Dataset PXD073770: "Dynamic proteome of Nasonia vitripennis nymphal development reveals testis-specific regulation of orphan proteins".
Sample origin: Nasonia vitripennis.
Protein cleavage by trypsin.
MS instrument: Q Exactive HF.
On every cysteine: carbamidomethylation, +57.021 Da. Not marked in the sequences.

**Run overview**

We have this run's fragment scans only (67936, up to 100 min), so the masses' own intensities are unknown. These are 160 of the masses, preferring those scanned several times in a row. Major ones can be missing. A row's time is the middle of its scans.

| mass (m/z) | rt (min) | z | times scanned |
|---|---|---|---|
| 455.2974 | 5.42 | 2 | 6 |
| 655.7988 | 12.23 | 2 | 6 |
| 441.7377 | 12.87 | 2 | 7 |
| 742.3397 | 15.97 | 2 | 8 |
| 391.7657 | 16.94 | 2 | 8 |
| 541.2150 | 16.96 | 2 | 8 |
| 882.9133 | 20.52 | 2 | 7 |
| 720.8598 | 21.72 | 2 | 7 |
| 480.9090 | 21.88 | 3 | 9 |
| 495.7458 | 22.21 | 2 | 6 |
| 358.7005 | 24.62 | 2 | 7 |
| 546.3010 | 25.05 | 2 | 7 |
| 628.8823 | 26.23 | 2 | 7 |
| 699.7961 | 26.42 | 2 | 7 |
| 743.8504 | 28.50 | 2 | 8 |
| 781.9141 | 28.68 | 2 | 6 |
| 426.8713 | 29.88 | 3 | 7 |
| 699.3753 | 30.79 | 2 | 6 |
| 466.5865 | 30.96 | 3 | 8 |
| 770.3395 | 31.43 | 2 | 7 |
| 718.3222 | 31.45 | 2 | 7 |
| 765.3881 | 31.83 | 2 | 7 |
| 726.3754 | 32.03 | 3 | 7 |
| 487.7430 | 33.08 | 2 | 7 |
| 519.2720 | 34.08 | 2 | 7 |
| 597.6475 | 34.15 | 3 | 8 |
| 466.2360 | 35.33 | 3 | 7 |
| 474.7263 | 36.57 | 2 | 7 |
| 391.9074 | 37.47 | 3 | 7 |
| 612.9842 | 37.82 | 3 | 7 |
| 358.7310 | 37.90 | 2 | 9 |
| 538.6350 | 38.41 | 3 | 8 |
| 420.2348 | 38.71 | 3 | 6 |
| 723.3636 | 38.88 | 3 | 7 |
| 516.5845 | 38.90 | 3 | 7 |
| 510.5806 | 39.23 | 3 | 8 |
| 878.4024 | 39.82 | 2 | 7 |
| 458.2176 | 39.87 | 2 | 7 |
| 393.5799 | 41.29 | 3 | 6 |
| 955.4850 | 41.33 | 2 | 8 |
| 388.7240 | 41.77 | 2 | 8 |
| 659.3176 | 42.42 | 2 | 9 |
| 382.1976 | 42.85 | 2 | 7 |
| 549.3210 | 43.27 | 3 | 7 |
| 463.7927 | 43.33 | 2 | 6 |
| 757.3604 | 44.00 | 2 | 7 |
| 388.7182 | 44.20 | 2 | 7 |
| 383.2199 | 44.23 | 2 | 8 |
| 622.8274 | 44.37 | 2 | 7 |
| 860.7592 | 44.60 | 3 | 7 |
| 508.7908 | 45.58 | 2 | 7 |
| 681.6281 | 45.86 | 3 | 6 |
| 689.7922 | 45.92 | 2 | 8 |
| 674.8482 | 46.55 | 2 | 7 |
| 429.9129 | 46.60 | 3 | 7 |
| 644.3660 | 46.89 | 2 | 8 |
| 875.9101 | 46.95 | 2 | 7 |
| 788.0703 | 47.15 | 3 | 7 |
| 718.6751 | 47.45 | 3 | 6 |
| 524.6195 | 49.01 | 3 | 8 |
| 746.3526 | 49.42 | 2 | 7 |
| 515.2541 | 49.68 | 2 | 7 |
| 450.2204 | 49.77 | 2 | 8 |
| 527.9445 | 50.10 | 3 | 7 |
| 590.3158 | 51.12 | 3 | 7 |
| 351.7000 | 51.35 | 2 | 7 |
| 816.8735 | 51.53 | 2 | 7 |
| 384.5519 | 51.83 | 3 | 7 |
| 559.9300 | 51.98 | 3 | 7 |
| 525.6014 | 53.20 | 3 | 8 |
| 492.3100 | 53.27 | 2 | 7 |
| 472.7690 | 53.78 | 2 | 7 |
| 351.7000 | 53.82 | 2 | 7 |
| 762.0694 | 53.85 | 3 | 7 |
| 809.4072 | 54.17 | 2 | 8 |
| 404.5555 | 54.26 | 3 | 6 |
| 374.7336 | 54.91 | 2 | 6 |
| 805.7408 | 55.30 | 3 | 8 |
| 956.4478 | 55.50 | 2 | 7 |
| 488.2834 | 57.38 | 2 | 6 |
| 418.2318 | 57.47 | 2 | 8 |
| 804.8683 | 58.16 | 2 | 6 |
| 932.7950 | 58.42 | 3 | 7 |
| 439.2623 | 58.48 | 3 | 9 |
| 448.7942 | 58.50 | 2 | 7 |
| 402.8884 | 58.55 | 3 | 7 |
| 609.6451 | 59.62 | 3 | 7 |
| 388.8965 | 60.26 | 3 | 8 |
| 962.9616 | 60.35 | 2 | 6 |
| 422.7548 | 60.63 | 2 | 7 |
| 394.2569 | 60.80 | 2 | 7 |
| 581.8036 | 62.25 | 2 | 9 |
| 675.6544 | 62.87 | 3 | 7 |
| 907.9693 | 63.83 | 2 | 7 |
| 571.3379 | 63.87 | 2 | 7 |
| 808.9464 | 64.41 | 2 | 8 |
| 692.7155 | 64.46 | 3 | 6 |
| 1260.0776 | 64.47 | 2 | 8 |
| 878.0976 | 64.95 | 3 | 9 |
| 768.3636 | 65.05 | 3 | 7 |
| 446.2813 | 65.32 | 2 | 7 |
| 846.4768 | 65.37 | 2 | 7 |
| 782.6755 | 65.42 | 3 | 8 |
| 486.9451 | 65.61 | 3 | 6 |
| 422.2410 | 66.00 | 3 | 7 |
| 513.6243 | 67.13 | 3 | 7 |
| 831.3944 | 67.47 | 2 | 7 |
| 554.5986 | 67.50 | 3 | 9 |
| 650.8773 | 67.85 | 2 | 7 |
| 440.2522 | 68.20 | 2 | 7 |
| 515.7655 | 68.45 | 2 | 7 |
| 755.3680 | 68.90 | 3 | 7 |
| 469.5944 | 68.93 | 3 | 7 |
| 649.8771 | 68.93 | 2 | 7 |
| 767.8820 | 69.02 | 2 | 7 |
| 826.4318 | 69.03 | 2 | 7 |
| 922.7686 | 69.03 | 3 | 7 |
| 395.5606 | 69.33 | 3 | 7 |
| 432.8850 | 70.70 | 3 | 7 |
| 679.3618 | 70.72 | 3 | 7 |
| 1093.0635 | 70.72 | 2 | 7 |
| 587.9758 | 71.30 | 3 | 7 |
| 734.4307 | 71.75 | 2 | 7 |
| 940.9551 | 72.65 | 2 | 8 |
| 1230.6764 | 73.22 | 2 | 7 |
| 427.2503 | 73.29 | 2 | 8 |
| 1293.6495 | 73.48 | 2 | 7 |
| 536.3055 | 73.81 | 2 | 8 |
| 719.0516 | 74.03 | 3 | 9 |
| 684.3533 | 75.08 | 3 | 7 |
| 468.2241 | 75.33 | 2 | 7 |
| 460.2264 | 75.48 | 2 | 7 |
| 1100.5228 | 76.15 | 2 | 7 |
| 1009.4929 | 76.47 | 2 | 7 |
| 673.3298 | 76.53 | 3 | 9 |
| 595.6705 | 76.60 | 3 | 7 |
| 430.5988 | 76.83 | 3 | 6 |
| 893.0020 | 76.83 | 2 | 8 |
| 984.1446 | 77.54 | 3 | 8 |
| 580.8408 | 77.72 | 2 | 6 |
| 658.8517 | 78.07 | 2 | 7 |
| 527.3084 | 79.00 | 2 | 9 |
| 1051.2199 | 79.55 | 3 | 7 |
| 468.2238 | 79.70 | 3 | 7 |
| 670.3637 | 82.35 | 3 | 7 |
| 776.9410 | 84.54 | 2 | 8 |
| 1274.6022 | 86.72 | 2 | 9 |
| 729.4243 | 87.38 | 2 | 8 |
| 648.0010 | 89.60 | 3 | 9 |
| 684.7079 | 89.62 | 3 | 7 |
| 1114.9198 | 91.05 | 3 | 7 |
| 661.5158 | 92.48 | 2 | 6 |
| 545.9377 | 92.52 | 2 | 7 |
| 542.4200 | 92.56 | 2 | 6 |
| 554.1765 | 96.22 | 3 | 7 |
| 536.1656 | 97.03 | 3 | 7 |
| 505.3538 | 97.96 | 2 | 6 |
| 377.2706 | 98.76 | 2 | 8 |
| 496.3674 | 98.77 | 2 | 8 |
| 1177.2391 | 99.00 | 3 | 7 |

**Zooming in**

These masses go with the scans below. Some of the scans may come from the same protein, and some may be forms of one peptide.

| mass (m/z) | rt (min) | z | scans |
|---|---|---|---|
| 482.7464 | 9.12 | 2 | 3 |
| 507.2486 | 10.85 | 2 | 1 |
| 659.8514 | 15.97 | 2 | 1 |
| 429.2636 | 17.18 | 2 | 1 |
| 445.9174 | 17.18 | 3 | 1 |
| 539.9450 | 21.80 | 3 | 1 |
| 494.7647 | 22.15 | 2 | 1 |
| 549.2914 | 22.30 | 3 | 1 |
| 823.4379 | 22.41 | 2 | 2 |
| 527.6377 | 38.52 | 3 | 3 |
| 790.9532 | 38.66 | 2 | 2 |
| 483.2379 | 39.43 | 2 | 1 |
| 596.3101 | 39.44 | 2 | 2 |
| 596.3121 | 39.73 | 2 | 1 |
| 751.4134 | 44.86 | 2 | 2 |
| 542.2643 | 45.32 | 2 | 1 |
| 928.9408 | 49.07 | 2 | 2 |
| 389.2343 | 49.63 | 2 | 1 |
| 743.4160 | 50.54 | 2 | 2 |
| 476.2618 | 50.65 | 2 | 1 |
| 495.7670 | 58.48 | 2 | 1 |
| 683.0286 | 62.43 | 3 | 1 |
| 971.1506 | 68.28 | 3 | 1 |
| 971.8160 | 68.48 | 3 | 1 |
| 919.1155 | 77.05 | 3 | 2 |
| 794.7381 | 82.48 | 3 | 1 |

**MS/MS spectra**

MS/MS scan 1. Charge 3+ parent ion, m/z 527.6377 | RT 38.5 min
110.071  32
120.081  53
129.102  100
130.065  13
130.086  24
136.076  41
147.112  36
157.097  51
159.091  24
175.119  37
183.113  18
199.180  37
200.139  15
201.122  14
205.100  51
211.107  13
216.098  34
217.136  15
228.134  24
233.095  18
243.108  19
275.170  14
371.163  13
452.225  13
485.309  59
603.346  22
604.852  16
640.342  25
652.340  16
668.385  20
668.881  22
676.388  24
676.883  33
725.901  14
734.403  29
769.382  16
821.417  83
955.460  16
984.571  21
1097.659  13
Assignments: 147.112 [y1 +K], 275.170 [y2 +Q], 485.309 [y4 +PI], 984.571 [y8], 1097.659 [y9 +I], 734.403 [y12^2 +NQQ], 228.134 [b2 +IN], 129.102 [y1-18], 130.086 [y1-17], 604.852 [y10-17^2], 668.385 [y11-18^2], 668.881 [y11-17^2], 725.901 [y12-17^2], 211.107 [b2-17], 200.139 [a2]
Shortlist:
* INQQIEELKPIQK	firm
Source protein: Microtubule-actin cross-linking factor 1 (A0A7M7Q4I4)

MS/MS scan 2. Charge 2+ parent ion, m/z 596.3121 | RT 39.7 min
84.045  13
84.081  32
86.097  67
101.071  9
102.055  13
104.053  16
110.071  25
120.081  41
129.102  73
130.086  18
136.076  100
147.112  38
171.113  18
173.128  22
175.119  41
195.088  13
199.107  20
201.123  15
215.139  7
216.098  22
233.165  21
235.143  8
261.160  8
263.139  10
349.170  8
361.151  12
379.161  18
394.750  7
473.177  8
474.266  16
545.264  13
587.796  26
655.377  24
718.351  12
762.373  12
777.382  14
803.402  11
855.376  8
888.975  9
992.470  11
Assignments: 175.119 [y1 +R], 474.266 [y4 +EVA], 718.351 [b6], 587.796 [prec-17^2], 84.045 [imm E-18], 86.097 [imm L/I], 102.055 [imm E], 120.081 [imm F]
Shortlist:
* RGEFLDEVAR	tentative
Source protein: Microtubule-actin cross-linking factor 1 (A0A7M7Q4I4), if the peptide is right

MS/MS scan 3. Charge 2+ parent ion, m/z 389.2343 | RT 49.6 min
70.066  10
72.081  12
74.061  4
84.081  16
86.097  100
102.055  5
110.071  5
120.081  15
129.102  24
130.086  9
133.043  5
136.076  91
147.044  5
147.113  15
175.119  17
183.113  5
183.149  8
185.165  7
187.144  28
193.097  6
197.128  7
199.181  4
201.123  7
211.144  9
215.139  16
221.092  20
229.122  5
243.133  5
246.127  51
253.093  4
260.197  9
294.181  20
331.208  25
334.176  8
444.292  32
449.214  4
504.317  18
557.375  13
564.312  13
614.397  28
Assignments: 175.119 [y1 +R], 331.208 [y3 +GV], 444.292 [y4 +L], 557.375 [y5 +L], 614.397 [y6 +G], 221.092 [b2 +YG], 334.176 [b3 +L], 193.097 [a2], 72.081 [imm V], 86.097 [imm L/I], 136.076 [imm Y]
Shortlist:
* YGLLGVR	firm
Source protein: Microtubule-actin cross-linking factor 1 (A0A7M7Q4I4)

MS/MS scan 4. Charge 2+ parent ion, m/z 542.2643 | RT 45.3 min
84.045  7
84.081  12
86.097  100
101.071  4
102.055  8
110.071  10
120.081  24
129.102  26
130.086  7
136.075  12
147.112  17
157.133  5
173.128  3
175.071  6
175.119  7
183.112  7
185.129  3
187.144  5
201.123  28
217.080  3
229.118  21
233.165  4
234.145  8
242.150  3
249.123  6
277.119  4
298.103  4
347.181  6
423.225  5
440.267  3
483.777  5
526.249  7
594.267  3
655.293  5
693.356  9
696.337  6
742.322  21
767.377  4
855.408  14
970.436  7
Assignments: 147.112 [y1 +K], 234.145 [y2 +S], 526.249 [y4 +YE], 655.293 [y5 +E], 742.322 [y6 +S], 855.408 [y7 +I], 970.436 [y8 +D], 229.118 [b2 +LD], 129.102 [y1-18], 130.086 [y1-17], 201.123 [a2], 217.080 [int(SE)], 84.045 [imm E-18], 84.081 [imm K-17], 86.097 [imm L/I], 102.055 [imm E], 136.075 [imm Y]
Shortlist:
* LDISEYESK	firm
Source protein: Microtubule-actin cross-linking factor 1 (A0A7M7Q4I4)

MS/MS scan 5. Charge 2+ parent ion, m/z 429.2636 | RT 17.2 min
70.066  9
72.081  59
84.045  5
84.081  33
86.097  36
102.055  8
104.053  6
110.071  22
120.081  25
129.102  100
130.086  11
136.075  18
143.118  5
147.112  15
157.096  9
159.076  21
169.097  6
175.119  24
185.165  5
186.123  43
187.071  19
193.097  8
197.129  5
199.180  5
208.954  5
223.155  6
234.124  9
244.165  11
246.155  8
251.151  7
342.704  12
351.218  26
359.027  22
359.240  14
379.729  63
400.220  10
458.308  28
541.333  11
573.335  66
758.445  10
Assignments: 175.119 [y1 +R], 246.155 [y2 +A], 359.240 [y3 +L], 458.308 [y4 +V], 573.335 [y5 +D], 351.218 [y6^2 +K], 758.445 [y7 +G], 379.729 [y7^2], 157.096 [b2 +VG], 400.220 [b4 +KD], 342.704 [y6-17^2], 129.102 [a2], 186.123 [int(GK)], 72.081 [imm V], 84.081 [imm K-17], 86.097 [imm L/I]
Shortlist:
* VGKDVLAR	firm
Source protein: Microtubule-actin cross-linking factor 1 (A0A7M7Q4I4)

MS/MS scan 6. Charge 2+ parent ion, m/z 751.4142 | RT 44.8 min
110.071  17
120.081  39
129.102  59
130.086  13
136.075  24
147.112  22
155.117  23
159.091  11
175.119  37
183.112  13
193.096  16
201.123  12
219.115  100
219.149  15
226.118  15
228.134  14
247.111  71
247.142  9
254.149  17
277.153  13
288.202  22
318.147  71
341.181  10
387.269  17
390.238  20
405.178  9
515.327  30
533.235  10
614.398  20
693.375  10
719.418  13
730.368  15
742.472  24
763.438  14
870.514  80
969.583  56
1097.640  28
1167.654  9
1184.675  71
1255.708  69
Assignments: 175.119 [y1 +R], 288.202 [y2 +L], 387.269 [y3 +V], 515.327 [y4 +Q], 614.398 [y5 +V], 870.514 [y7 +QQ], 969.583 [y8 +V], 1097.640 [y9 +Q], 1184.675 [y10 +S], 1255.708 [y11 +A], 247.111 [b2 +M(ox)V], 318.147 [b3 +A], 405.178 [b4 +S], 533.235 [b5 +Q], 1167.654 [y10-17], 183.112 [b2-64], 254.149 [b3-64], 341.181 [b4-64], 219.115 [a2], 228.134 [int(QV)]
Shortlist:
* M(ox)VASQVQQVQVLR	firm
Source protein: Microtubule-actin cross-linking factor 1 (A0A7M7Q4I4)

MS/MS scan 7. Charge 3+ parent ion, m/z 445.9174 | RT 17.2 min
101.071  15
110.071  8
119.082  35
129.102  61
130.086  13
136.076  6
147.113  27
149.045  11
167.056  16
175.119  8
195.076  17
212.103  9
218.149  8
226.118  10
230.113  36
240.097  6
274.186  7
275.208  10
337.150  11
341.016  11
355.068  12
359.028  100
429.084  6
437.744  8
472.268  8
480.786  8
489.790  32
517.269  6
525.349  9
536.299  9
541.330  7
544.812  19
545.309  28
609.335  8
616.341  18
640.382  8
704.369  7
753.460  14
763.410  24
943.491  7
Assignments: 147.113 [y1 +K], 275.208 [y2 +K], 525.349 [y4 +HL], 640.382 [y5 +D], 753.460 [y6 +L], 489.790 [y8^2 +PQ], 230.113 [b2 +TQ], 129.102 [y1-18], 130.086 [y1-17], 480.786 [y8-18^2], 544.812 [y9-18^2], 545.309 [y9-17^2], 609.335 [y10-17^2], 212.103 [b2-18], 704.369 [int(PQLDHL)], 101.071 [imm Q], 110.071 [imm H]
Shortlist:
* TQQPQLDHLKK	firm
Source protein: Microtubule-actin cross-linking factor 1 (A0A7M7Q4I4)

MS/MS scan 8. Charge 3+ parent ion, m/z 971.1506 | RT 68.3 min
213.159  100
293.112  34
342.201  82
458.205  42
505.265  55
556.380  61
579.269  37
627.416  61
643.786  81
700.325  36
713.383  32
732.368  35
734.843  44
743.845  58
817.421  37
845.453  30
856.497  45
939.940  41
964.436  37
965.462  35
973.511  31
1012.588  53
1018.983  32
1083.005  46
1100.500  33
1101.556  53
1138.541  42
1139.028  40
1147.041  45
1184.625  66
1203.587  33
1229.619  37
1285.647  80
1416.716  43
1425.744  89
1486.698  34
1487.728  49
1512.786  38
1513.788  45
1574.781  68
Assignments: 732.368 [y6], 845.453 [y7 +L], 973.511 [y8 +Q], 1101.556 [y9 +Q], 1229.619 [y10 +Q], 1425.744 [y12 +PV], 713.383 [y12^2], 1512.786 [y13 +S], 458.205 [b8^2], 579.269 [b10^2 +LE], 643.786 [b11^2 +E], 700.325 [b12^2 +L], 1486.698 [b13 +S], 743.845 [b13^2], 734.843 [b13-18^2], 965.462 [prec-17^3], 1513.788 [y13 iso1]
Shortlist:
* RSSQDGFHLEELSPVQQQLSEINNR	good
Source protein: Microtubule-actin cross-linking factor 1 (A0A7M7Q4I4)

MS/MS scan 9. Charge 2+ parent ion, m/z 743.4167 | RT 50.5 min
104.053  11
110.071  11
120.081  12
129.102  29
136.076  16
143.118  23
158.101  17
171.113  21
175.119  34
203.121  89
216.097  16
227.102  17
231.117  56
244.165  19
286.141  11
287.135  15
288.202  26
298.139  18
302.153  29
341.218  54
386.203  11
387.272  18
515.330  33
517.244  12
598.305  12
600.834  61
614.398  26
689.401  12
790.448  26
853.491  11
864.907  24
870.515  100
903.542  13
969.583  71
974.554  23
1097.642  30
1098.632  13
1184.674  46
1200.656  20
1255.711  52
Compared with scan 6, this peptide measures about 16.00 Da lighter. Recurring here: that scan's y3, y4, y5, y7, y8, y9, y10 and y11. Shifted by that mass: that scan's b2 to 231.117, b3 to 302.153, b5 to 517.244.
Assignments: 175.119 [y1 +R], 288.202 [y2 +L], 387.272 [y3 +V], 515.330 [y4 +Q], 614.398 [y5 +V], 870.515 [y7 +QQ], 969.583 [y8 +V], 1097.642 [y9 +Q], 1184.674 [y10 +S], 1255.711 [y11 +A], 231.117 [b2 +MV], 302.153 [b3 +A], 517.244 [b5 +SQ], 853.491 [y7-17], 598.305 [b6-18], 203.121 [a2], 216.097 [int(SQ)], 287.135 [int(ASQ)], 386.203 [int(VASQ)], 104.053 [imm M]
Shortlist:
* MVASQVQQVQVLR	firm
Source protein: Microtubule-actin cross-linking factor 1 (A0A7M7Q4I4)
Likely interfering peptide: GLDPEALTGKYPPK, charge 2, m/z 743.40; its peaks: 171.113 [b2], 244.165 [y2], 286.141 [b3], 341.218 [y3], 689.401 [y6], 790.448 [y7], 1200.656 [y11]

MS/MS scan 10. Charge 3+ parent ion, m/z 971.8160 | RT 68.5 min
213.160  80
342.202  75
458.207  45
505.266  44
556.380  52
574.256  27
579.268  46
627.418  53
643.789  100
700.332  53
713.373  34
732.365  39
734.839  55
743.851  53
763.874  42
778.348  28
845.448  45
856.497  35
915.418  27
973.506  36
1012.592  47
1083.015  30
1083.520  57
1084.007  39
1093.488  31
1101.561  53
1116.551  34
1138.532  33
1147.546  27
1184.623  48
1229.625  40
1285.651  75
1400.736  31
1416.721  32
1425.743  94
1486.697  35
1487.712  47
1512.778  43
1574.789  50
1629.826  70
Assignments: 732.365 [y6], 845.448 [y7 +L], 973.506 [y8 +Q], 1101.561 [y9 +Q], 1229.625 [y10 +Q], 1425.743 [y12 +PV], 713.373 [y12^2], 1512.778 [y13 +S], 574.256 [b5], 778.348 [b7 +GF], 915.418 [b8 +H], 458.207 [b8^2], 579.268 [b10^2 +LE], 643.789 [b11^2 +E], 700.332 [b12^2 +L], 1486.697 [b13 +S], 743.851 [b13^2], 734.839 [b13-18^2], 1487.712 [b13 iso1]
Shortlist:
* RSSQDGFHLEELSPVQQQLSEINNR at M+2	firm
Source protein: Microtubule-actin cross-linking factor 1 (A0A7M7Q4I4)

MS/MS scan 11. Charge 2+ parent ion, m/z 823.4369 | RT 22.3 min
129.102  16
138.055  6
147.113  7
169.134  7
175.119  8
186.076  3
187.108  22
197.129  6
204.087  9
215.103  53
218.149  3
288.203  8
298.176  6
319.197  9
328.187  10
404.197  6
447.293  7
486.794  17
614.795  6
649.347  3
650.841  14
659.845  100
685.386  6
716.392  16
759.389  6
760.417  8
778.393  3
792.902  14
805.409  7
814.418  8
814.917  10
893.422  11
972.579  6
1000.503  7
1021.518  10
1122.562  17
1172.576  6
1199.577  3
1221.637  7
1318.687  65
Assignments: 147.113 [y1 +K], 218.149 [y2 +A], 319.197 [y3 +T], 447.293 [y4 +K], 649.347 [y6 +SD], 778.393 [y7 +E], 893.422 [y8 +D], 1021.518 [y9 +K], 1122.562 [y10 +T], 1221.637 [y11 +V], 1318.687 [y12 +P], 659.845 [y12^2], 716.392 [y13^2 +I], 215.103 [b2 +DV], 328.187 [b3 +I], 1199.577 [b11], 129.102 [y1-18], 650.841 [y12-18^2], 187.108 [a2], 814.917 [prec-17^2], 169.134 [int(PV-28)], 197.129 [int(PV)], 298.176 [int(PVT)]
Shortlist:
* DVIPVTKDESDKTAK	firm
Source protein: Microtubule-actin cross-linking factor 1 (A0A7M7Q4I4)

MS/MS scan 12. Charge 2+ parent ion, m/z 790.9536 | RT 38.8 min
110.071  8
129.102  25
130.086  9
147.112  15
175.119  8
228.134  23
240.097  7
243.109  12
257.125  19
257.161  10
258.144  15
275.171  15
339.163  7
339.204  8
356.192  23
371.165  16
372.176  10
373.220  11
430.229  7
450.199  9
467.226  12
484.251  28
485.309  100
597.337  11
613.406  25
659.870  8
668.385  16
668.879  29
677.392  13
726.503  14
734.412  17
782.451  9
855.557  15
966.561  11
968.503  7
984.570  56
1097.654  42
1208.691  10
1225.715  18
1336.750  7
Same neutral mass as scan 1, at another charge and at about the same time. Shared peaks include scan 1's b2, y1, y2, y4, y8, y9 and y12^2.
Assignments: 147.112 [y1 +K], 275.171 [y2 +Q], 485.309 [y4 +PI], 613.406 [y5 +K], 984.570 [y8 +EEL], 1097.654 [y9 +I], 1225.715 [y10 +Q], 677.392 [y11^2 +Q], 734.412 [y12^2 +N], 228.134 [b2 +IN], 356.192 [b3 +Q], 484.251 [b4 +Q], 597.337 [b5 +I], 968.503 [b8 +EEL], 129.102 [y1-18], 130.086 [y1-17], 257.161 [y2-18], 258.144 [y2-17], 966.561 [y8-18], 1208.691 [y10-17], 1336.750 [y11-17], 668.385 [y11-18^2], 668.879 [y11-17^2], 339.163 [b3-17], 467.226 [b4-17], 243.109 [int(NQ)], 257.125 [int(QQ)], 339.204 [int(PIQ)], 371.165 [int(NQQ)], 372.176 [int(IEE)]
Shortlist:
* INQQIEELKPIQK	firm
Source protein: Microtubule-actin cross-linking factor 1 (A0A7M7Q4I4)

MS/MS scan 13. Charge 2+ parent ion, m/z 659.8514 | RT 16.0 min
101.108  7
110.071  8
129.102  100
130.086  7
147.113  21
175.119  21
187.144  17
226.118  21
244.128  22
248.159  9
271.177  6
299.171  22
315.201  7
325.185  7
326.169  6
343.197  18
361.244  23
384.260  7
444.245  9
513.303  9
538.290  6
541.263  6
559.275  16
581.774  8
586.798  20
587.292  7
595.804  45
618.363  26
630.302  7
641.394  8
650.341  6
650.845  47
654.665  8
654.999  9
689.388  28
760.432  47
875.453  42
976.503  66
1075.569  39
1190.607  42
Assignments: 147.113 [y1 +K], 618.363 [y5], 689.388 [y6 +A], 760.432 [y7 +A], 875.453 [y8 +D], 976.503 [y9 +T], 1075.569 [y10 +V], 538.290 [y10^2], 1190.607 [y11 +D], 595.804 [y11^2], 244.128 [b2 +KD], 343.197 [b3 +V], 444.245 [b4 +T], 559.275 [b5 +D], 630.302 [b6 +A], 586.798 [b11^2], 129.102 [y1-18], 130.086 [y1-17], 587.292 [y11-17^2], 226.118 [b2-18], 325.185 [b3-18], 326.169 [b3-17], 541.263 [b5-18], 101.108 [a1], 315.201 [a3], 650.845 [prec-18^2]
Shortlist:
* KDVTDAASIRDK	firm
Source protein: Microtubule-actin cross-linking factor 1 (A0A7M7Q4I4)

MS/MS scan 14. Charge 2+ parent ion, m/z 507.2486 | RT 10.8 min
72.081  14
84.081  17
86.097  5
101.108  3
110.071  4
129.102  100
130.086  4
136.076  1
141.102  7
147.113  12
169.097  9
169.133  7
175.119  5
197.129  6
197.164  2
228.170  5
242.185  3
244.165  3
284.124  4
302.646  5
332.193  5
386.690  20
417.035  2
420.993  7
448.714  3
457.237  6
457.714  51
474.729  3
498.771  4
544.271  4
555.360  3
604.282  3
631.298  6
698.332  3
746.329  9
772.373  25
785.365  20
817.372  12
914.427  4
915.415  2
Assignments: 147.113 [y1 +K], 332.193 [y3 +GQ], 544.271 [y5 +PD], 631.298 [y6 +S], 746.329 [y7 +D], 817.372 [y8 +A], 914.427 [y9 +P], 457.714 [y9^2], 197.129 [b2 +VP], 129.102 [y1-18], 130.086 [y1-17], 448.714 [y9-18^2], 169.133 [a2], 284.124 [int(PAD)], 72.081 [imm V], 84.081 [imm K-17], 101.108 [imm K]
Shortlist:
* VPADSPDGQK	firm
Source protein: Microtubule-actin cross-linking factor 1 (A0A7M7Q4I4)

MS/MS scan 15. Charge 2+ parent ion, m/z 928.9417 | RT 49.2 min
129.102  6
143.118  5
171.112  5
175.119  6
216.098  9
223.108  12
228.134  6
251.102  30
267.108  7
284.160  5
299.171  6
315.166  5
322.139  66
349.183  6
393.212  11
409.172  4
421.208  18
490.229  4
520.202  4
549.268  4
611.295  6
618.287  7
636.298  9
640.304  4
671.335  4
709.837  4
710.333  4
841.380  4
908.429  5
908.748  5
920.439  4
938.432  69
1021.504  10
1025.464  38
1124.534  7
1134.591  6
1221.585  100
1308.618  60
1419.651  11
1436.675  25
Assignments: 175.119 [y1 +R], 349.183 [y3 +SS], 640.304 [y6 +SGF], 841.380 [y9 +GGS], 938.432 [y10 +P], 1025.464 [y11 +S], 1124.534 [y12 +V], 1221.585 [y13 +P], 611.295 [y13^2], 1308.618 [y14 +S], 1436.675 [y15 +Q], 251.102 [b2 +SY], 322.139 [b3 +A], 421.208 [b4 +V], 549.268 [b5 +Q], 636.298 [b6 +S], 1419.651 [y15-17], 709.837 [y15-18^2], 710.333 [y15-17^2], 618.287 [b6-18], 223.108 [a2], 393.212 [a4], 143.118 [int(AV-28)], 171.112 [int(AV)], 216.098 [int(QS)], 228.134 [int(VQ)], 284.160 [int(SPV)], 299.171 [int(AVQ)], 315.166 [int(VQS)]
Shortlist:
* SYAVQSPVSPGGSSGFSSR	firm
Source protein: Microtubule-actin cross-linking factor 1 (A0A7M7Q4I4)

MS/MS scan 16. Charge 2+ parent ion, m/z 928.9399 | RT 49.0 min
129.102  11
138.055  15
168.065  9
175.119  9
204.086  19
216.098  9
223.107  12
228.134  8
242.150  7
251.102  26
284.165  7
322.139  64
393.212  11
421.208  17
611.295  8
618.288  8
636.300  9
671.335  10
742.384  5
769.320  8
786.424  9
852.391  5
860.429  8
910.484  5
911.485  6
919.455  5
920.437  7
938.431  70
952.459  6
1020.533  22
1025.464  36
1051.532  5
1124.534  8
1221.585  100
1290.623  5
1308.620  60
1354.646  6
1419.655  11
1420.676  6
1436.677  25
Same precursor as scan 15 and at about the same time. The peaks in common include scan 15's y1, y10, y11, y12, y13, y13^2, y14 and y15.
Assignments: 175.119 [y1 +R], 938.431 [y10], 1025.464 [y11 +S], 1124.534 [y12 +V], 1221.585 [y13 +P], 611.295 [y13^2], 1308.620 [y14 +S], 1436.677 [y15 +Q], 251.102 [b2 +SY], 322.139 [b3 +A], 421.208 [b4 +V], 636.300 [b6 +QS], 919.455 [b9 +PVS], 1419.655 [y15-17], 618.288 [b6-18], 223.107 [a2], 393.212 [a4], 920.437 [prec-17^2], 216.098 [int(QS)], 228.134 [int(VQ)]
Shortlist:
* SYAVQSPVSPGGSSGFSSR	firm
Source protein: Microtubule-actin cross-linking factor 1 (A0A7M7Q4I4)

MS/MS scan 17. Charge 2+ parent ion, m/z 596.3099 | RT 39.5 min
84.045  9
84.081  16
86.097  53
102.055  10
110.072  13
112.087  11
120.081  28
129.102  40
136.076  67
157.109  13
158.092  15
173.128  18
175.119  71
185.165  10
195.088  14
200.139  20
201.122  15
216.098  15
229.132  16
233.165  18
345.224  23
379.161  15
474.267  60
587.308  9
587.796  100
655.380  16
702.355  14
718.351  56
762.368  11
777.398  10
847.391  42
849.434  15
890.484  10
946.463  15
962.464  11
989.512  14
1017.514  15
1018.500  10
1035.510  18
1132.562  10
Assignments: 175.119 [y1 +R], 345.224 [y3 +VA], 474.267 [y4 +E], 1035.510 [y9], 718.351 [b6], 847.391 [b7 +E], 946.463 [b8 +V], 157.109 [y1-18], 158.092 [y1-17], 229.132 [y2-17], 587.308 [prec-18^2], 587.796 [prec-17^2], 84.045 [imm E-18], 86.097 [imm L/I], 102.055 [imm E], 112.087 [imm R-17], 120.081 [imm F]
Shortlist:
* RGEFLDEVAR	firm
Source protein: Microtubule-actin cross-linking factor 1 (A0A7M7Q4I4)

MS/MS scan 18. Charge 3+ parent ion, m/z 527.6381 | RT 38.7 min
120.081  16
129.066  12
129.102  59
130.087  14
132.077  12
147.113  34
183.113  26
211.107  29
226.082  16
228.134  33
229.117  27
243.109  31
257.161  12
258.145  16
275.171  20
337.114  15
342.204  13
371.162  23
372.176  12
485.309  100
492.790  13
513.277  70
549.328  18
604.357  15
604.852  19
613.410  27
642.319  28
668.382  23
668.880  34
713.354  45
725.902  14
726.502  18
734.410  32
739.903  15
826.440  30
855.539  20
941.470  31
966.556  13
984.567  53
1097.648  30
The same neutral mass as scan 12, in a different charge state and at about the same time. The peaks in common include scan 12's b2, y1, y2, y4, y5, y8, y9 and y12^2.
Assignments: 147.113 [y1 +K], 275.171 [y2 +Q], 485.309 [y4 +PI], 613.410 [y5 +K], 855.539 [y7 +EL], 984.567 [y8 +E], 492.790 [y8^2], 1097.648 [y9 +I], 549.328 [y9^2], 734.410 [y12^2 +NQQ], 228.134 [b2 +IN], 129.102 [y1-18], 130.087 [y1-17], 257.161 [y2-18], 258.145 [y2-17], 966.556 [y8-18], 604.357 [y10-18^2], 604.852 [y10-17^2], 668.382 [y11-18^2], 668.880 [y11-17^2], 725.902 [y12-17^2], 211.107 [b2-17], 243.109 [int(NQ)], 372.176 [int(IEE)]
Shortlist:
* INQQIEELKPIQK	firm
Source protein: Microtubule-actin cross-linking factor 1 (A0A7M7Q4I4)

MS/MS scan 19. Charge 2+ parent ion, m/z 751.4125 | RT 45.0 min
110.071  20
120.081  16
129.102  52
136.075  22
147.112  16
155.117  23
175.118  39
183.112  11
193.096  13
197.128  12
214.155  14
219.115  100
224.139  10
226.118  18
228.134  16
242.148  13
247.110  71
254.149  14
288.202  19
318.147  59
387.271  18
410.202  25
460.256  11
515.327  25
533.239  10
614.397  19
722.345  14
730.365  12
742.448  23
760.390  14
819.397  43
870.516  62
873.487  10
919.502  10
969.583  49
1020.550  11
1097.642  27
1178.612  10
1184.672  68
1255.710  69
Same precursor as scan 6 and at about the same time. Recurring here: that scan's y3, y4, y5, y7, y8, y9, y10 and y11.
Assignments: 175.118 [y1 +R], 288.202 [y2 +L], 387.271 [y3 +V], 515.327 [y4 +Q], 614.397 [y5 +V], 870.516 [y7 +QQ], 969.583 [y8 +V], 1097.642 [y9 +Q], 1184.672 [y10 +S], 1255.710 [y11 +A], 247.110 [b2 +M(ox)V], 318.147 [b3 +A], 533.239 [b5 +SQ], 183.112 [b2-64], 254.149 [b3-64], 219.115 [a2], 228.134 [int(QV)]
Shortlist:
* M(ox)VASQVQQVQVLR	firm
Source protein: Microtubule-actin cross-linking factor 1 (A0A7M7Q4I4)

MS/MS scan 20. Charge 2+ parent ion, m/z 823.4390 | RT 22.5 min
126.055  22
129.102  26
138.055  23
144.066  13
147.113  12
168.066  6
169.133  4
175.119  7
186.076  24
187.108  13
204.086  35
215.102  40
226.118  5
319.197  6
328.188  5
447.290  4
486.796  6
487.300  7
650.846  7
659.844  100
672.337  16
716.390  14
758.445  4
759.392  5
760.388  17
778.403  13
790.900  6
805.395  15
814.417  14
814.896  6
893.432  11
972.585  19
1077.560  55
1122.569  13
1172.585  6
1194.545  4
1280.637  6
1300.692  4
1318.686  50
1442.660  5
Same precursor as scan 11 and at about the same time. The peaks in common include that scan's y3, y4, y7, y8, y10, y12, y12^2 and y13^2.
Assignments: 147.113 [y1 +K], 319.197 [y3 +TA], 447.290 [y4 +K], 778.403 [y7 +ESD], 893.432 [y8 +D], 1122.569 [y10 +TK], 1318.686 [y12 +PV], 659.844 [y12^2], 716.390 [y13^2 +I], 215.102 [b2 +DV], 328.188 [b3 +I], 129.102 [y1-18], 760.388 [y7-18], 1300.692 [y12-18], 650.846 [y12-18^2], 187.108 [a2], 814.417 [prec-18^2]
Shortlist:
* DVIPVTKDESDKTAK	firm
Source protein: Microtubule-actin cross-linking factor 1 (A0A7M7Q4I4)

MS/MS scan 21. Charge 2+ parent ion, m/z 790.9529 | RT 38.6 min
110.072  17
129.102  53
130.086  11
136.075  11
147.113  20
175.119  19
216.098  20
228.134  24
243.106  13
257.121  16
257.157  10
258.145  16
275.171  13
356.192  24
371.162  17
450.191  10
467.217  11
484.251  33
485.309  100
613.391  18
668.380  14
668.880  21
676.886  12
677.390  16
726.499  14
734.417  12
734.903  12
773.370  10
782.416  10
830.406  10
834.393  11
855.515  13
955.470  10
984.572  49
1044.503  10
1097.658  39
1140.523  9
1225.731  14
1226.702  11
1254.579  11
The same neutral mass as scan 1, at another charge and at about the same time. The peaks in common include scan 1's b2, y1, y2, y4, y8, y9 and y12^2.
Assignments: 147.113 [y1 +K], 275.171 [y2 +Q], 485.309 [y4 +PI], 984.572 [y8], 1097.658 [y9 +I], 1225.731 [y10 +Q], 677.390 [y11^2 +Q], 734.417 [y12^2 +N], 228.134 [b2 +IN], 356.192 [b3 +Q], 484.251 [b4 +Q], 129.102 [y1-18], 130.086 [y1-17], 258.145 [y2-17], 668.380 [y11-18^2], 668.880 [y11-17^2]
Shortlist:
* INQQIEELKPIQK	firm
Source protein: Microtubule-actin cross-linking factor 1 (A0A7M7Q4I4)

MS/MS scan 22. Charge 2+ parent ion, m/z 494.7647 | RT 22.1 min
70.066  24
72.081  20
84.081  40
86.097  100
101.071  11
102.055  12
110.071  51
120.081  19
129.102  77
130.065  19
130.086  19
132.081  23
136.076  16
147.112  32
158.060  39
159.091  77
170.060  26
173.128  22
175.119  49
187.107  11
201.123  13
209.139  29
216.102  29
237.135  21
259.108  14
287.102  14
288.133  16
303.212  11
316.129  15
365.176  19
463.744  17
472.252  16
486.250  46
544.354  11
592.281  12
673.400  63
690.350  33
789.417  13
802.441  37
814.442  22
Assignments: 175.119 [y1 +R], 303.212 [y2 +K], 544.354 [y4 +QL], 673.400 [y5 +E], 802.441 [y6 +E], 316.129 [b2 +WE], 288.133 [a2], 486.250 [prec-17^2], 84.081 [imm K-17], 86.097 [imm L/I], 101.071 [imm Q], 102.055 [imm E], 159.091 [imm W]
Shortlist:
* WEEQLKR	firm
Source protein: Microtubule-actin cross-linking factor 1 (A0A7M7Q4I4)

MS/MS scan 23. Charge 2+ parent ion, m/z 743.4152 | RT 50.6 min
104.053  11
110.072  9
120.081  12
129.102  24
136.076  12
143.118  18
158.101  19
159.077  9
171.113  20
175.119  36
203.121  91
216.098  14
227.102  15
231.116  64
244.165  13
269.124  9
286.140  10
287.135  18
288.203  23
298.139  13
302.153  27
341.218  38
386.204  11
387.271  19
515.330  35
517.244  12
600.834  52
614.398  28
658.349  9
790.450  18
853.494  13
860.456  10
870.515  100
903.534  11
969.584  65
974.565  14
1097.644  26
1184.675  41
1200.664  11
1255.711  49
The same precursor as scan 9 and at about the same time. The peaks in common include scan 9's y3, y4, y5, y7, y8, y9, y10 and y11.
Assignments: 175.119 [y1 +R], 288.203 [y2 +L], 387.271 [y3 +V], 515.330 [y4 +Q], 614.398 [y5 +V], 870.515 [y7 +QQ], 969.584 [y8 +V], 1097.644 [y9 +Q], 1184.675 [y10 +S], 1255.711 [y11 +A], 231.116 [b2 +MV], 302.153 [b3 +A], 517.244 [b5 +SQ], 853.494 [y7-17], 203.121 [a2], 159.077 [int(AS)], 216.098 [int(SQ)], 269.124 [int(ASQ-18)], 287.135 [int(ASQ)], 386.204 [int(VASQ)], 104.053 [imm M]
Shortlist:
* MVASQVQQVQVLR	firm
Source protein: Microtubule-actin cross-linking factor 1 (A0A7M7Q4I4)
Likely interfering peptide: GLDPEALTGKYPPK, charge 2, m/z 743.40; its peaks: 171.113 [b2], 244.165 [y2], 286.140 [b3], 341.218 [y3], 790.450 [y7], 903.534 [y8], 974.565 [y9], 1200.664 [y11]

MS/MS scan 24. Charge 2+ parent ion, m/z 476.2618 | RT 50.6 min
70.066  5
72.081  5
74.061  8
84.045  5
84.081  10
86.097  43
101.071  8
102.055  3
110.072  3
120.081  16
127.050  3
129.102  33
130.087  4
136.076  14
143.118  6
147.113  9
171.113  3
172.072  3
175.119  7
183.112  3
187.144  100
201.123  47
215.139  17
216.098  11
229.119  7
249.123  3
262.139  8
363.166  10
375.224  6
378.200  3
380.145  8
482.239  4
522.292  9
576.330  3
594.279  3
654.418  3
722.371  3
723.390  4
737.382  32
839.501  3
Assignments: 147.113 [y1 +K], 262.139 [y2 +D], 375.224 [y3 +L], 522.292 [y4 +F], 737.382 [y6 +SQ], 215.139 [b2 +TL], 129.102 [y1-18], 130.087 [y1-17], 74.061 [a1], 187.144 [a2], 183.112 [int(LS-18)], 201.123 [int(LS)], 216.098 [int(SQ)], 229.119 [int(LD)], 363.166 [int(SQF)], 84.045 [imm Q-17], 84.081 [imm K-17], 86.097 [imm L/I], 101.071 [imm Q], 120.081 [imm F]
Shortlist:
* TLSQFLDK	firm
Source protein: Microtubule-actin cross-linking factor 1 (A0A7M7Q4I4)

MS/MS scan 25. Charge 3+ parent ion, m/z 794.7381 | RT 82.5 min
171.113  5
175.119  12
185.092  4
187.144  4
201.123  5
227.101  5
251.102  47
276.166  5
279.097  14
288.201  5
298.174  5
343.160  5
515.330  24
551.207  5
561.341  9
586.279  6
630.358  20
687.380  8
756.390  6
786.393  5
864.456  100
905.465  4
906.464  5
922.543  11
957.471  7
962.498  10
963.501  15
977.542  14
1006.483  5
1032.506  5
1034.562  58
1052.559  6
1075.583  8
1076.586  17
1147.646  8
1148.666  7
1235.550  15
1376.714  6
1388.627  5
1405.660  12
Assignments: 175.119 [y1 +R], 288.201 [y2 +I], 515.330 [y4 +NL], 630.358 [y5 +D], 864.456 [y7 +AY], 977.542 [y8 +I], 1034.562 [y9 +G], 1147.646 [y10 +L], 1376.714 [y12 +ND], 1052.559 [y19^2], 756.390 [y20^3 +Y], 279.097 [b2 +DY], 551.207 [b5 +GNT], 1006.483 [b9], 1235.550 [b11 +ND], 1405.660 [b13 +LG], 1388.627 [b13-17], 786.393 [b15-18^2], 251.102 [a2], 171.113 [int(LG)], 201.123 [int(TV)], 343.160 [int(LND)]
Shortlist:
* DYGNTVDKLNDLGIAYDNLIR	firm
Source protein: Microtubule-actin cross-linking factor 1 (A0A7M7Q4I4)

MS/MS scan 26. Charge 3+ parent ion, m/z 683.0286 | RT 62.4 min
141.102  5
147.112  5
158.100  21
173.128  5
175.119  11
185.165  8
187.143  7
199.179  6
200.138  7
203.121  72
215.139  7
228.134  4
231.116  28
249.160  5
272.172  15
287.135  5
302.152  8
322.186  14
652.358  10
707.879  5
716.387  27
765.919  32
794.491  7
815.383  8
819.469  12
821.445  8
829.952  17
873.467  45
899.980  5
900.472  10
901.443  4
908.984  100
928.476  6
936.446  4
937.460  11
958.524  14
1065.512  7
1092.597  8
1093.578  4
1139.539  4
Compared with scan 9, this peptide measures about 561.25 Da heavier. Recurring here: that scan's b2, b3 and y1.
Assignments: 175.119 [y1 +R], 322.186 [y2 +F], 652.358 [y10^2], 716.387 [y11^2 +Q], 765.919 [y12^2 +V], 829.952 [y13^2 +Q], 873.467 [y14^2 +S], 908.984 [y15^2 +A], 958.524 [y16^2 +V], 231.116 [b2 +MV], 302.152 [b3 +A], 707.879 [y11-17^2], 899.980 [y15-18^2], 900.472 [y15-17^2], 928.476 [b16-17^2], 203.121 [a2], 200.138 [int(QV-28)], 228.134 [int(QV)], 287.135 [int(ASQ)]
Shortlist:
* MVASQVQQVQVLREEFR	firm
Source protein: Microtubule-actin cross-linking factor 1 (A0A7M7Q4I4)

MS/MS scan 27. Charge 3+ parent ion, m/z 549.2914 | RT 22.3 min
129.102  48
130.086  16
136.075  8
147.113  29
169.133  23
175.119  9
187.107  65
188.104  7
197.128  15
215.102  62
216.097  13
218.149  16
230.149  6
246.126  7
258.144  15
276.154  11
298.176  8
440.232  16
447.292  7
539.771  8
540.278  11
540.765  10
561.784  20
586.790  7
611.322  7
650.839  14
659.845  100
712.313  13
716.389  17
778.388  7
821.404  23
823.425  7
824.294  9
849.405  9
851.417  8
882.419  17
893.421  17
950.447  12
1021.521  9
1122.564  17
The same neutral mass as scan 11, at another charge and at about the same time. The peaks in common include that scan's y2, y4, y7, y8, y9, y10, y12^2 and y13^2.
Assignments: 147.113 [y1 +K], 218.149 [y2 +A], 447.292 [y4 +KT], 778.388 [y7 +ESD], 893.421 [y8 +D], 1021.521 [y9 +K], 1122.564 [y10 +T], 561.784 [y10^2], 611.322 [y11^2 +V], 659.845 [y12^2 +P], 440.232 [y12^3], 716.389 [y13^2 +I], 215.102 [b2 +DV], 129.102 [y1-18], 130.086 [y1-17], 650.839 [y12-18^2], 187.107 [a2], 169.133 [int(PV-28)], 197.128 [int(PV)], 230.149 [int(TK)], 298.176 [int(PVT)]
Shortlist:
* DVIPVTKDESDKTAK	firm
Source protein: Microtubule-actin cross-linking factor 1 (A0A7M7Q4I4)

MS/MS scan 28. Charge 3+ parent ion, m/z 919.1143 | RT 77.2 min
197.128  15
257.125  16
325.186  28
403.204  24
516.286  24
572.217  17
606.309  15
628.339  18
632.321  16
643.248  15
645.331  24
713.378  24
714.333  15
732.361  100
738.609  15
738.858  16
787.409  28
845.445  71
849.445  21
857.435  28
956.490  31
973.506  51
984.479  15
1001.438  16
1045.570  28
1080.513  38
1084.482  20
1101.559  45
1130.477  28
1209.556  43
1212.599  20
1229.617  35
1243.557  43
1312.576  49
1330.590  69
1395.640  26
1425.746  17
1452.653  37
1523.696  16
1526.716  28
Compared with scan 8, this peptide measures about 156.11 Da lighter. Recurring here: scan 8's y6, y7, y8, y9, y10, y12 and y12^2. Shifted by that mass: that scan's b13 to 1330.590 (b12 here).
Assignments: 403.204 [y3 +NNR], 516.286 [y4 +I], 645.331 [y5 +E], 732.361 [y6 +S], 845.445 [y7 +L], 973.506 [y8 +Q], 1101.559 [y9 +Q], 1229.617 [y10 +Q], 1425.746 [y12 +PV], 713.378 [y12^2], 1001.438 [b9], 1130.477 [b10 +E], 1243.557 [b11 +L], 1330.590 [b12 +S], 714.333 [b13^2 +P], 1526.716 [b14 +V], 956.490 [y8-17], 1212.599 [y10-17], 606.309 [y10-18^2], 1312.576 [b12-18], 197.128 [int(PV)], 257.125 [int(QQ)], 325.186 [int(PVQ)]
Shortlist:
* SSQDGFHLEELSPVQQQLSEINNR	firm
Source protein: Microtubule-actin cross-linking factor 1 (A0A7M7Q4I4)
Likely interfering peptide: SVEAGWECLQQEFQK, charge 2, m/z 919.92; its peaks: 1080.513 [y8], 1209.556 [y9], 1395.640 [y10], 1452.653 [y11], 1523.696 [y12]

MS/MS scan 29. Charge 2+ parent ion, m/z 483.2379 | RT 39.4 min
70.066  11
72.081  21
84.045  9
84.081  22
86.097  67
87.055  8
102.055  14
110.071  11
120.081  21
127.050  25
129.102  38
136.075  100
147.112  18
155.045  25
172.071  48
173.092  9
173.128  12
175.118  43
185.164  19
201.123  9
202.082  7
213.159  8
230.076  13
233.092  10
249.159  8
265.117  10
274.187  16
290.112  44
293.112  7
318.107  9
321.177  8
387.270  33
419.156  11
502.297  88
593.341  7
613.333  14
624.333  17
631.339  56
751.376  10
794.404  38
Assignments: 175.118 [y1 +R], 274.187 [y2 +V], 387.270 [y3 +L], 502.297 [y4 +D], 631.339 [y5 +E], 794.404 [y6 +Y], 172.071 [b2 +GN], 613.333 [y5-18], 155.045 [b2-17], 318.107 [b3-17], 185.164 [int(LV-28)], 213.159 [int(LV)], 265.117 [int(YE-28)], 293.112 [int(YE)], 72.081 [imm V], 84.045 [imm E-18], 86.097 [imm L/I], 87.055 [imm N], 102.055 [imm E], 136.075 [imm Y]
Shortlist:
* GNYEDLVR	firm
Source protein: Microtubule-actin cross-linking factor 1 (A0A7M7Q4I4)

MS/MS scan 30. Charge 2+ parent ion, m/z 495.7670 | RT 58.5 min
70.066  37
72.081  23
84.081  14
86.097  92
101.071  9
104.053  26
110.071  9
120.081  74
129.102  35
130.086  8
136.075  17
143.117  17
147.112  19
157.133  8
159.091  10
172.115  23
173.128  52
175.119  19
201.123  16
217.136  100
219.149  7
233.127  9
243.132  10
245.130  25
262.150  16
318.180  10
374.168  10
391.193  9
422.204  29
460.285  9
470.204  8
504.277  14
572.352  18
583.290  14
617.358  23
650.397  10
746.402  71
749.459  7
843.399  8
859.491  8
Assignments: 175.119 [y1 +R], 262.150 [y2 +S], 391.193 [y3 +E], 504.277 [y4 +L], 617.358 [y5 +L], 746.402 [y6 +E], 859.491 [y7 +I], 245.130 [b2 +MI], 217.136 [a2], 243.132 [int(IE)], 86.097 [imm L/I], 104.053 [imm M]
Shortlist:
* MIELLESR	firm
Source protein: Microtubule-actin cross-linking factor 1 (A0A7M7Q4I4)

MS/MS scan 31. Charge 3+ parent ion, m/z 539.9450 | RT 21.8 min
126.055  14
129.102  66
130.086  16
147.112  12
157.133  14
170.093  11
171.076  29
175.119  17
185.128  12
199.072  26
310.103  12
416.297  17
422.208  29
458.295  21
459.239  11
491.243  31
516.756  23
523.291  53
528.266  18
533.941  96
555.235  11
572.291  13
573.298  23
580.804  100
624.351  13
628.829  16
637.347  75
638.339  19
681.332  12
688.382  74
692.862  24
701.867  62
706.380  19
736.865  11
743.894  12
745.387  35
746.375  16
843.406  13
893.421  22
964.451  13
Assignments: 147.112 [y1 +K], 416.297 [y3 +LR], 523.291 [y8^2], 580.804 [y9^2 +D], 637.347 [y10^2 +L], 701.867 [y11^2 +E], 745.387 [y12^2 +S], 129.102 [y1-18], 130.086 [y1-17], 572.291 [y9-17^2], 628.829 [y10-17^2], 692.862 [y11-18^2], 736.865 [y12-17^2], 199.072 [b2-17], 555.235 [b5-18], 533.941 [prec-18^3]
Shortlist:
* QSELDNTREELRK	firm
Source protein: Microtubule-actin cross-linking factor 1 (A0A7M7Q4I4)

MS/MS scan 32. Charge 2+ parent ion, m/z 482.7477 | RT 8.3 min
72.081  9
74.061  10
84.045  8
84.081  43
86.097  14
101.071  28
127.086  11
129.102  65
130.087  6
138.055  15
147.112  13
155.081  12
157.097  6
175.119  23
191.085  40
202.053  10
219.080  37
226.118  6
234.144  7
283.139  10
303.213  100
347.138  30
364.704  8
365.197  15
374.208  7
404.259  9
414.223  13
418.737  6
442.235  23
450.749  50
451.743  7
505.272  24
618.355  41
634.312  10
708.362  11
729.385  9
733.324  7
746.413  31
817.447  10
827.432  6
Assignments: 175.119 [y1 +R], 303.213 [y2 +K], 505.272 [y4 +SD], 618.355 [y5 +L], 746.413 [y6 +Q], 817.447 [y7 +A], 219.080 [b2 +M(ox)A], 347.138 [b3 +Q], 729.385 [y6-17], 364.704 [y6-18^2], 365.197 [y6-17^2], 155.081 [b2-64], 283.139 [b3-64], 191.085 [a2], 450.749 [prec-64^2], 84.045 [imm Q-17], 84.081 [imm K-17], 86.097 [imm L/I], 101.071 [imm Q]
Shortlist:
* M(ox)AQLSDKR	firm
Source protein: Microtubule-actin cross-linking factor 1 (A0A7M7Q4I4)

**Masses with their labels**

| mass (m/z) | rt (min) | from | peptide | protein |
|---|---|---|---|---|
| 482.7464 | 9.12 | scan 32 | M(ox)AQLSDKR | Microtubule-actin cross-linking factor 1 (A0A7M7Q4I4) |
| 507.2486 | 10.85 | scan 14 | VPADSPDGQK | Microtubule-actin cross-linking factor 1 (A0A7M7Q4I4) |
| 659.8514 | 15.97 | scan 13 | KDVTDAASIRDK | Microtubule-actin cross-linking factor 1 (A0A7M7Q4I4) |
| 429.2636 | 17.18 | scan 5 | VGKDVLAR | Microtubule-actin cross-linking factor 1 (A0A7M7Q4I4) |
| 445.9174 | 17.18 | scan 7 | TQQPQLDHLKK | Microtubule-actin cross-linking factor 1 (A0A7M7Q4I4) |
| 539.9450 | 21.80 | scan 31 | QSELDNTREELRK | Microtubule-actin cross-linking factor 1 (A0A7M7Q4I4) |
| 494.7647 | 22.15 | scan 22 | WEEQLKR | Microtubule-actin cross-linking factor 1 (A0A7M7Q4I4) |
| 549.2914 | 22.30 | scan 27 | DVIPVTKDESDKTAK | Microtubule-actin cross-linking factor 1 (A0A7M7Q4I4) |
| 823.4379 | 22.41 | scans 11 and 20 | DVIPVTKDESDKTAK | Microtubule-actin cross-linking factor 1 (A0A7M7Q4I4) |
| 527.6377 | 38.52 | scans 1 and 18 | INQQIEELKPIQK | Microtubule-actin cross-linking factor 1 (A0A7M7Q4I4) |
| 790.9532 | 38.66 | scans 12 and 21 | INQQIEELKPIQK | Microtubule-actin cross-linking factor 1 (A0A7M7Q4I4) |
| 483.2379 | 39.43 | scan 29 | GNYEDLVR | Microtubule-actin cross-linking factor 1 (A0A7M7Q4I4) |
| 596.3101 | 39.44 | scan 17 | RGEFLDEVAR | Microtubule-actin cross-linking factor 1 (A0A7M7Q4I4) |
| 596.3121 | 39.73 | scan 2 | RGEFLDEVAR (uncertain) | Microtubule-actin cross-linking factor 1 (A0A7M7Q4I4), if the peptide is right |
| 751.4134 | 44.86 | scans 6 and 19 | M(ox)VASQVQQVQVLR | Microtubule-actin cross-linking factor 1 (A0A7M7Q4I4) |
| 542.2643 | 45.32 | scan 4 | LDISEYESK | Microtubule-actin cross-linking factor 1 (A0A7M7Q4I4) |
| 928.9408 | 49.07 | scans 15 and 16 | SYAVQSPVSPGGSSGFSSR | Microtubule-actin cross-linking factor 1 (A0A7M7Q4I4) |
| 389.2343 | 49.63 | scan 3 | YGLLGVR | Microtubule-actin cross-linking factor 1 (A0A7M7Q4I4) |
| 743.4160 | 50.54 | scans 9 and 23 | MVASQVQQVQVLR | Microtubule-actin cross-linking factor 1 (A0A7M7Q4I4) |
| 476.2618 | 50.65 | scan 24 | TLSQFLDK | Microtubule-actin cross-linking factor 1 (A0A7M7Q4I4) |
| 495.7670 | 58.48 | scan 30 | MIELLESR | Microtubule-actin cross-linking factor 1 (A0A7M7Q4I4) |
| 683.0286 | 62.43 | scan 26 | MVASQVQQVQVLREEFR | Microtubule-actin cross-linking factor 1 (A0A7M7Q4I4) |
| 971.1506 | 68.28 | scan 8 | RSSQDGFHLEELSPVQQQLSEINNR | Microtubule-actin cross-linking factor 1 (A0A7M7Q4I4) |
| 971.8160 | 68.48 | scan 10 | RSSQDGFHLEELSPVQQQLSEINNR at M+2 | Microtubule-actin cross-linking factor 1 (A0A7M7Q4I4) |
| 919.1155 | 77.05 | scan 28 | SSQDGFHLEELSPVQQQLSEINNR | Microtubule-actin cross-linking factor 1 (A0A7M7Q4I4) |
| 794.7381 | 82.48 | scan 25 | DYGNTVDKLNDLGIAYDNLIR | Microtubule-actin cross-linking factor 1 (A0A7M7Q4I4) |

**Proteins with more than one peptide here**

- Scans 1, 3, 4, 5, 6, 7, 8, 9, 10, 11, 12, 13, 14, 15, 16, 17, 18, 19, 20, 21, 22, 23, 24, 25, 26, 27, 28, 29, 30, 31 and 32: 21 peptides of Microtubule-actin cross-linking factor 1 (A0A7M7Q4I4). These scans cover residues 4755-4764, 4783-4790, 4795-4811, 4816-4823, 4832-4843, 4906-4918, 4922-4942, 4977-5027, 5032-5044, 5051-5058, 5066-5080, 5180-5225 and 5237-5243 of its 8240 residues. Scan 2 may belong here too.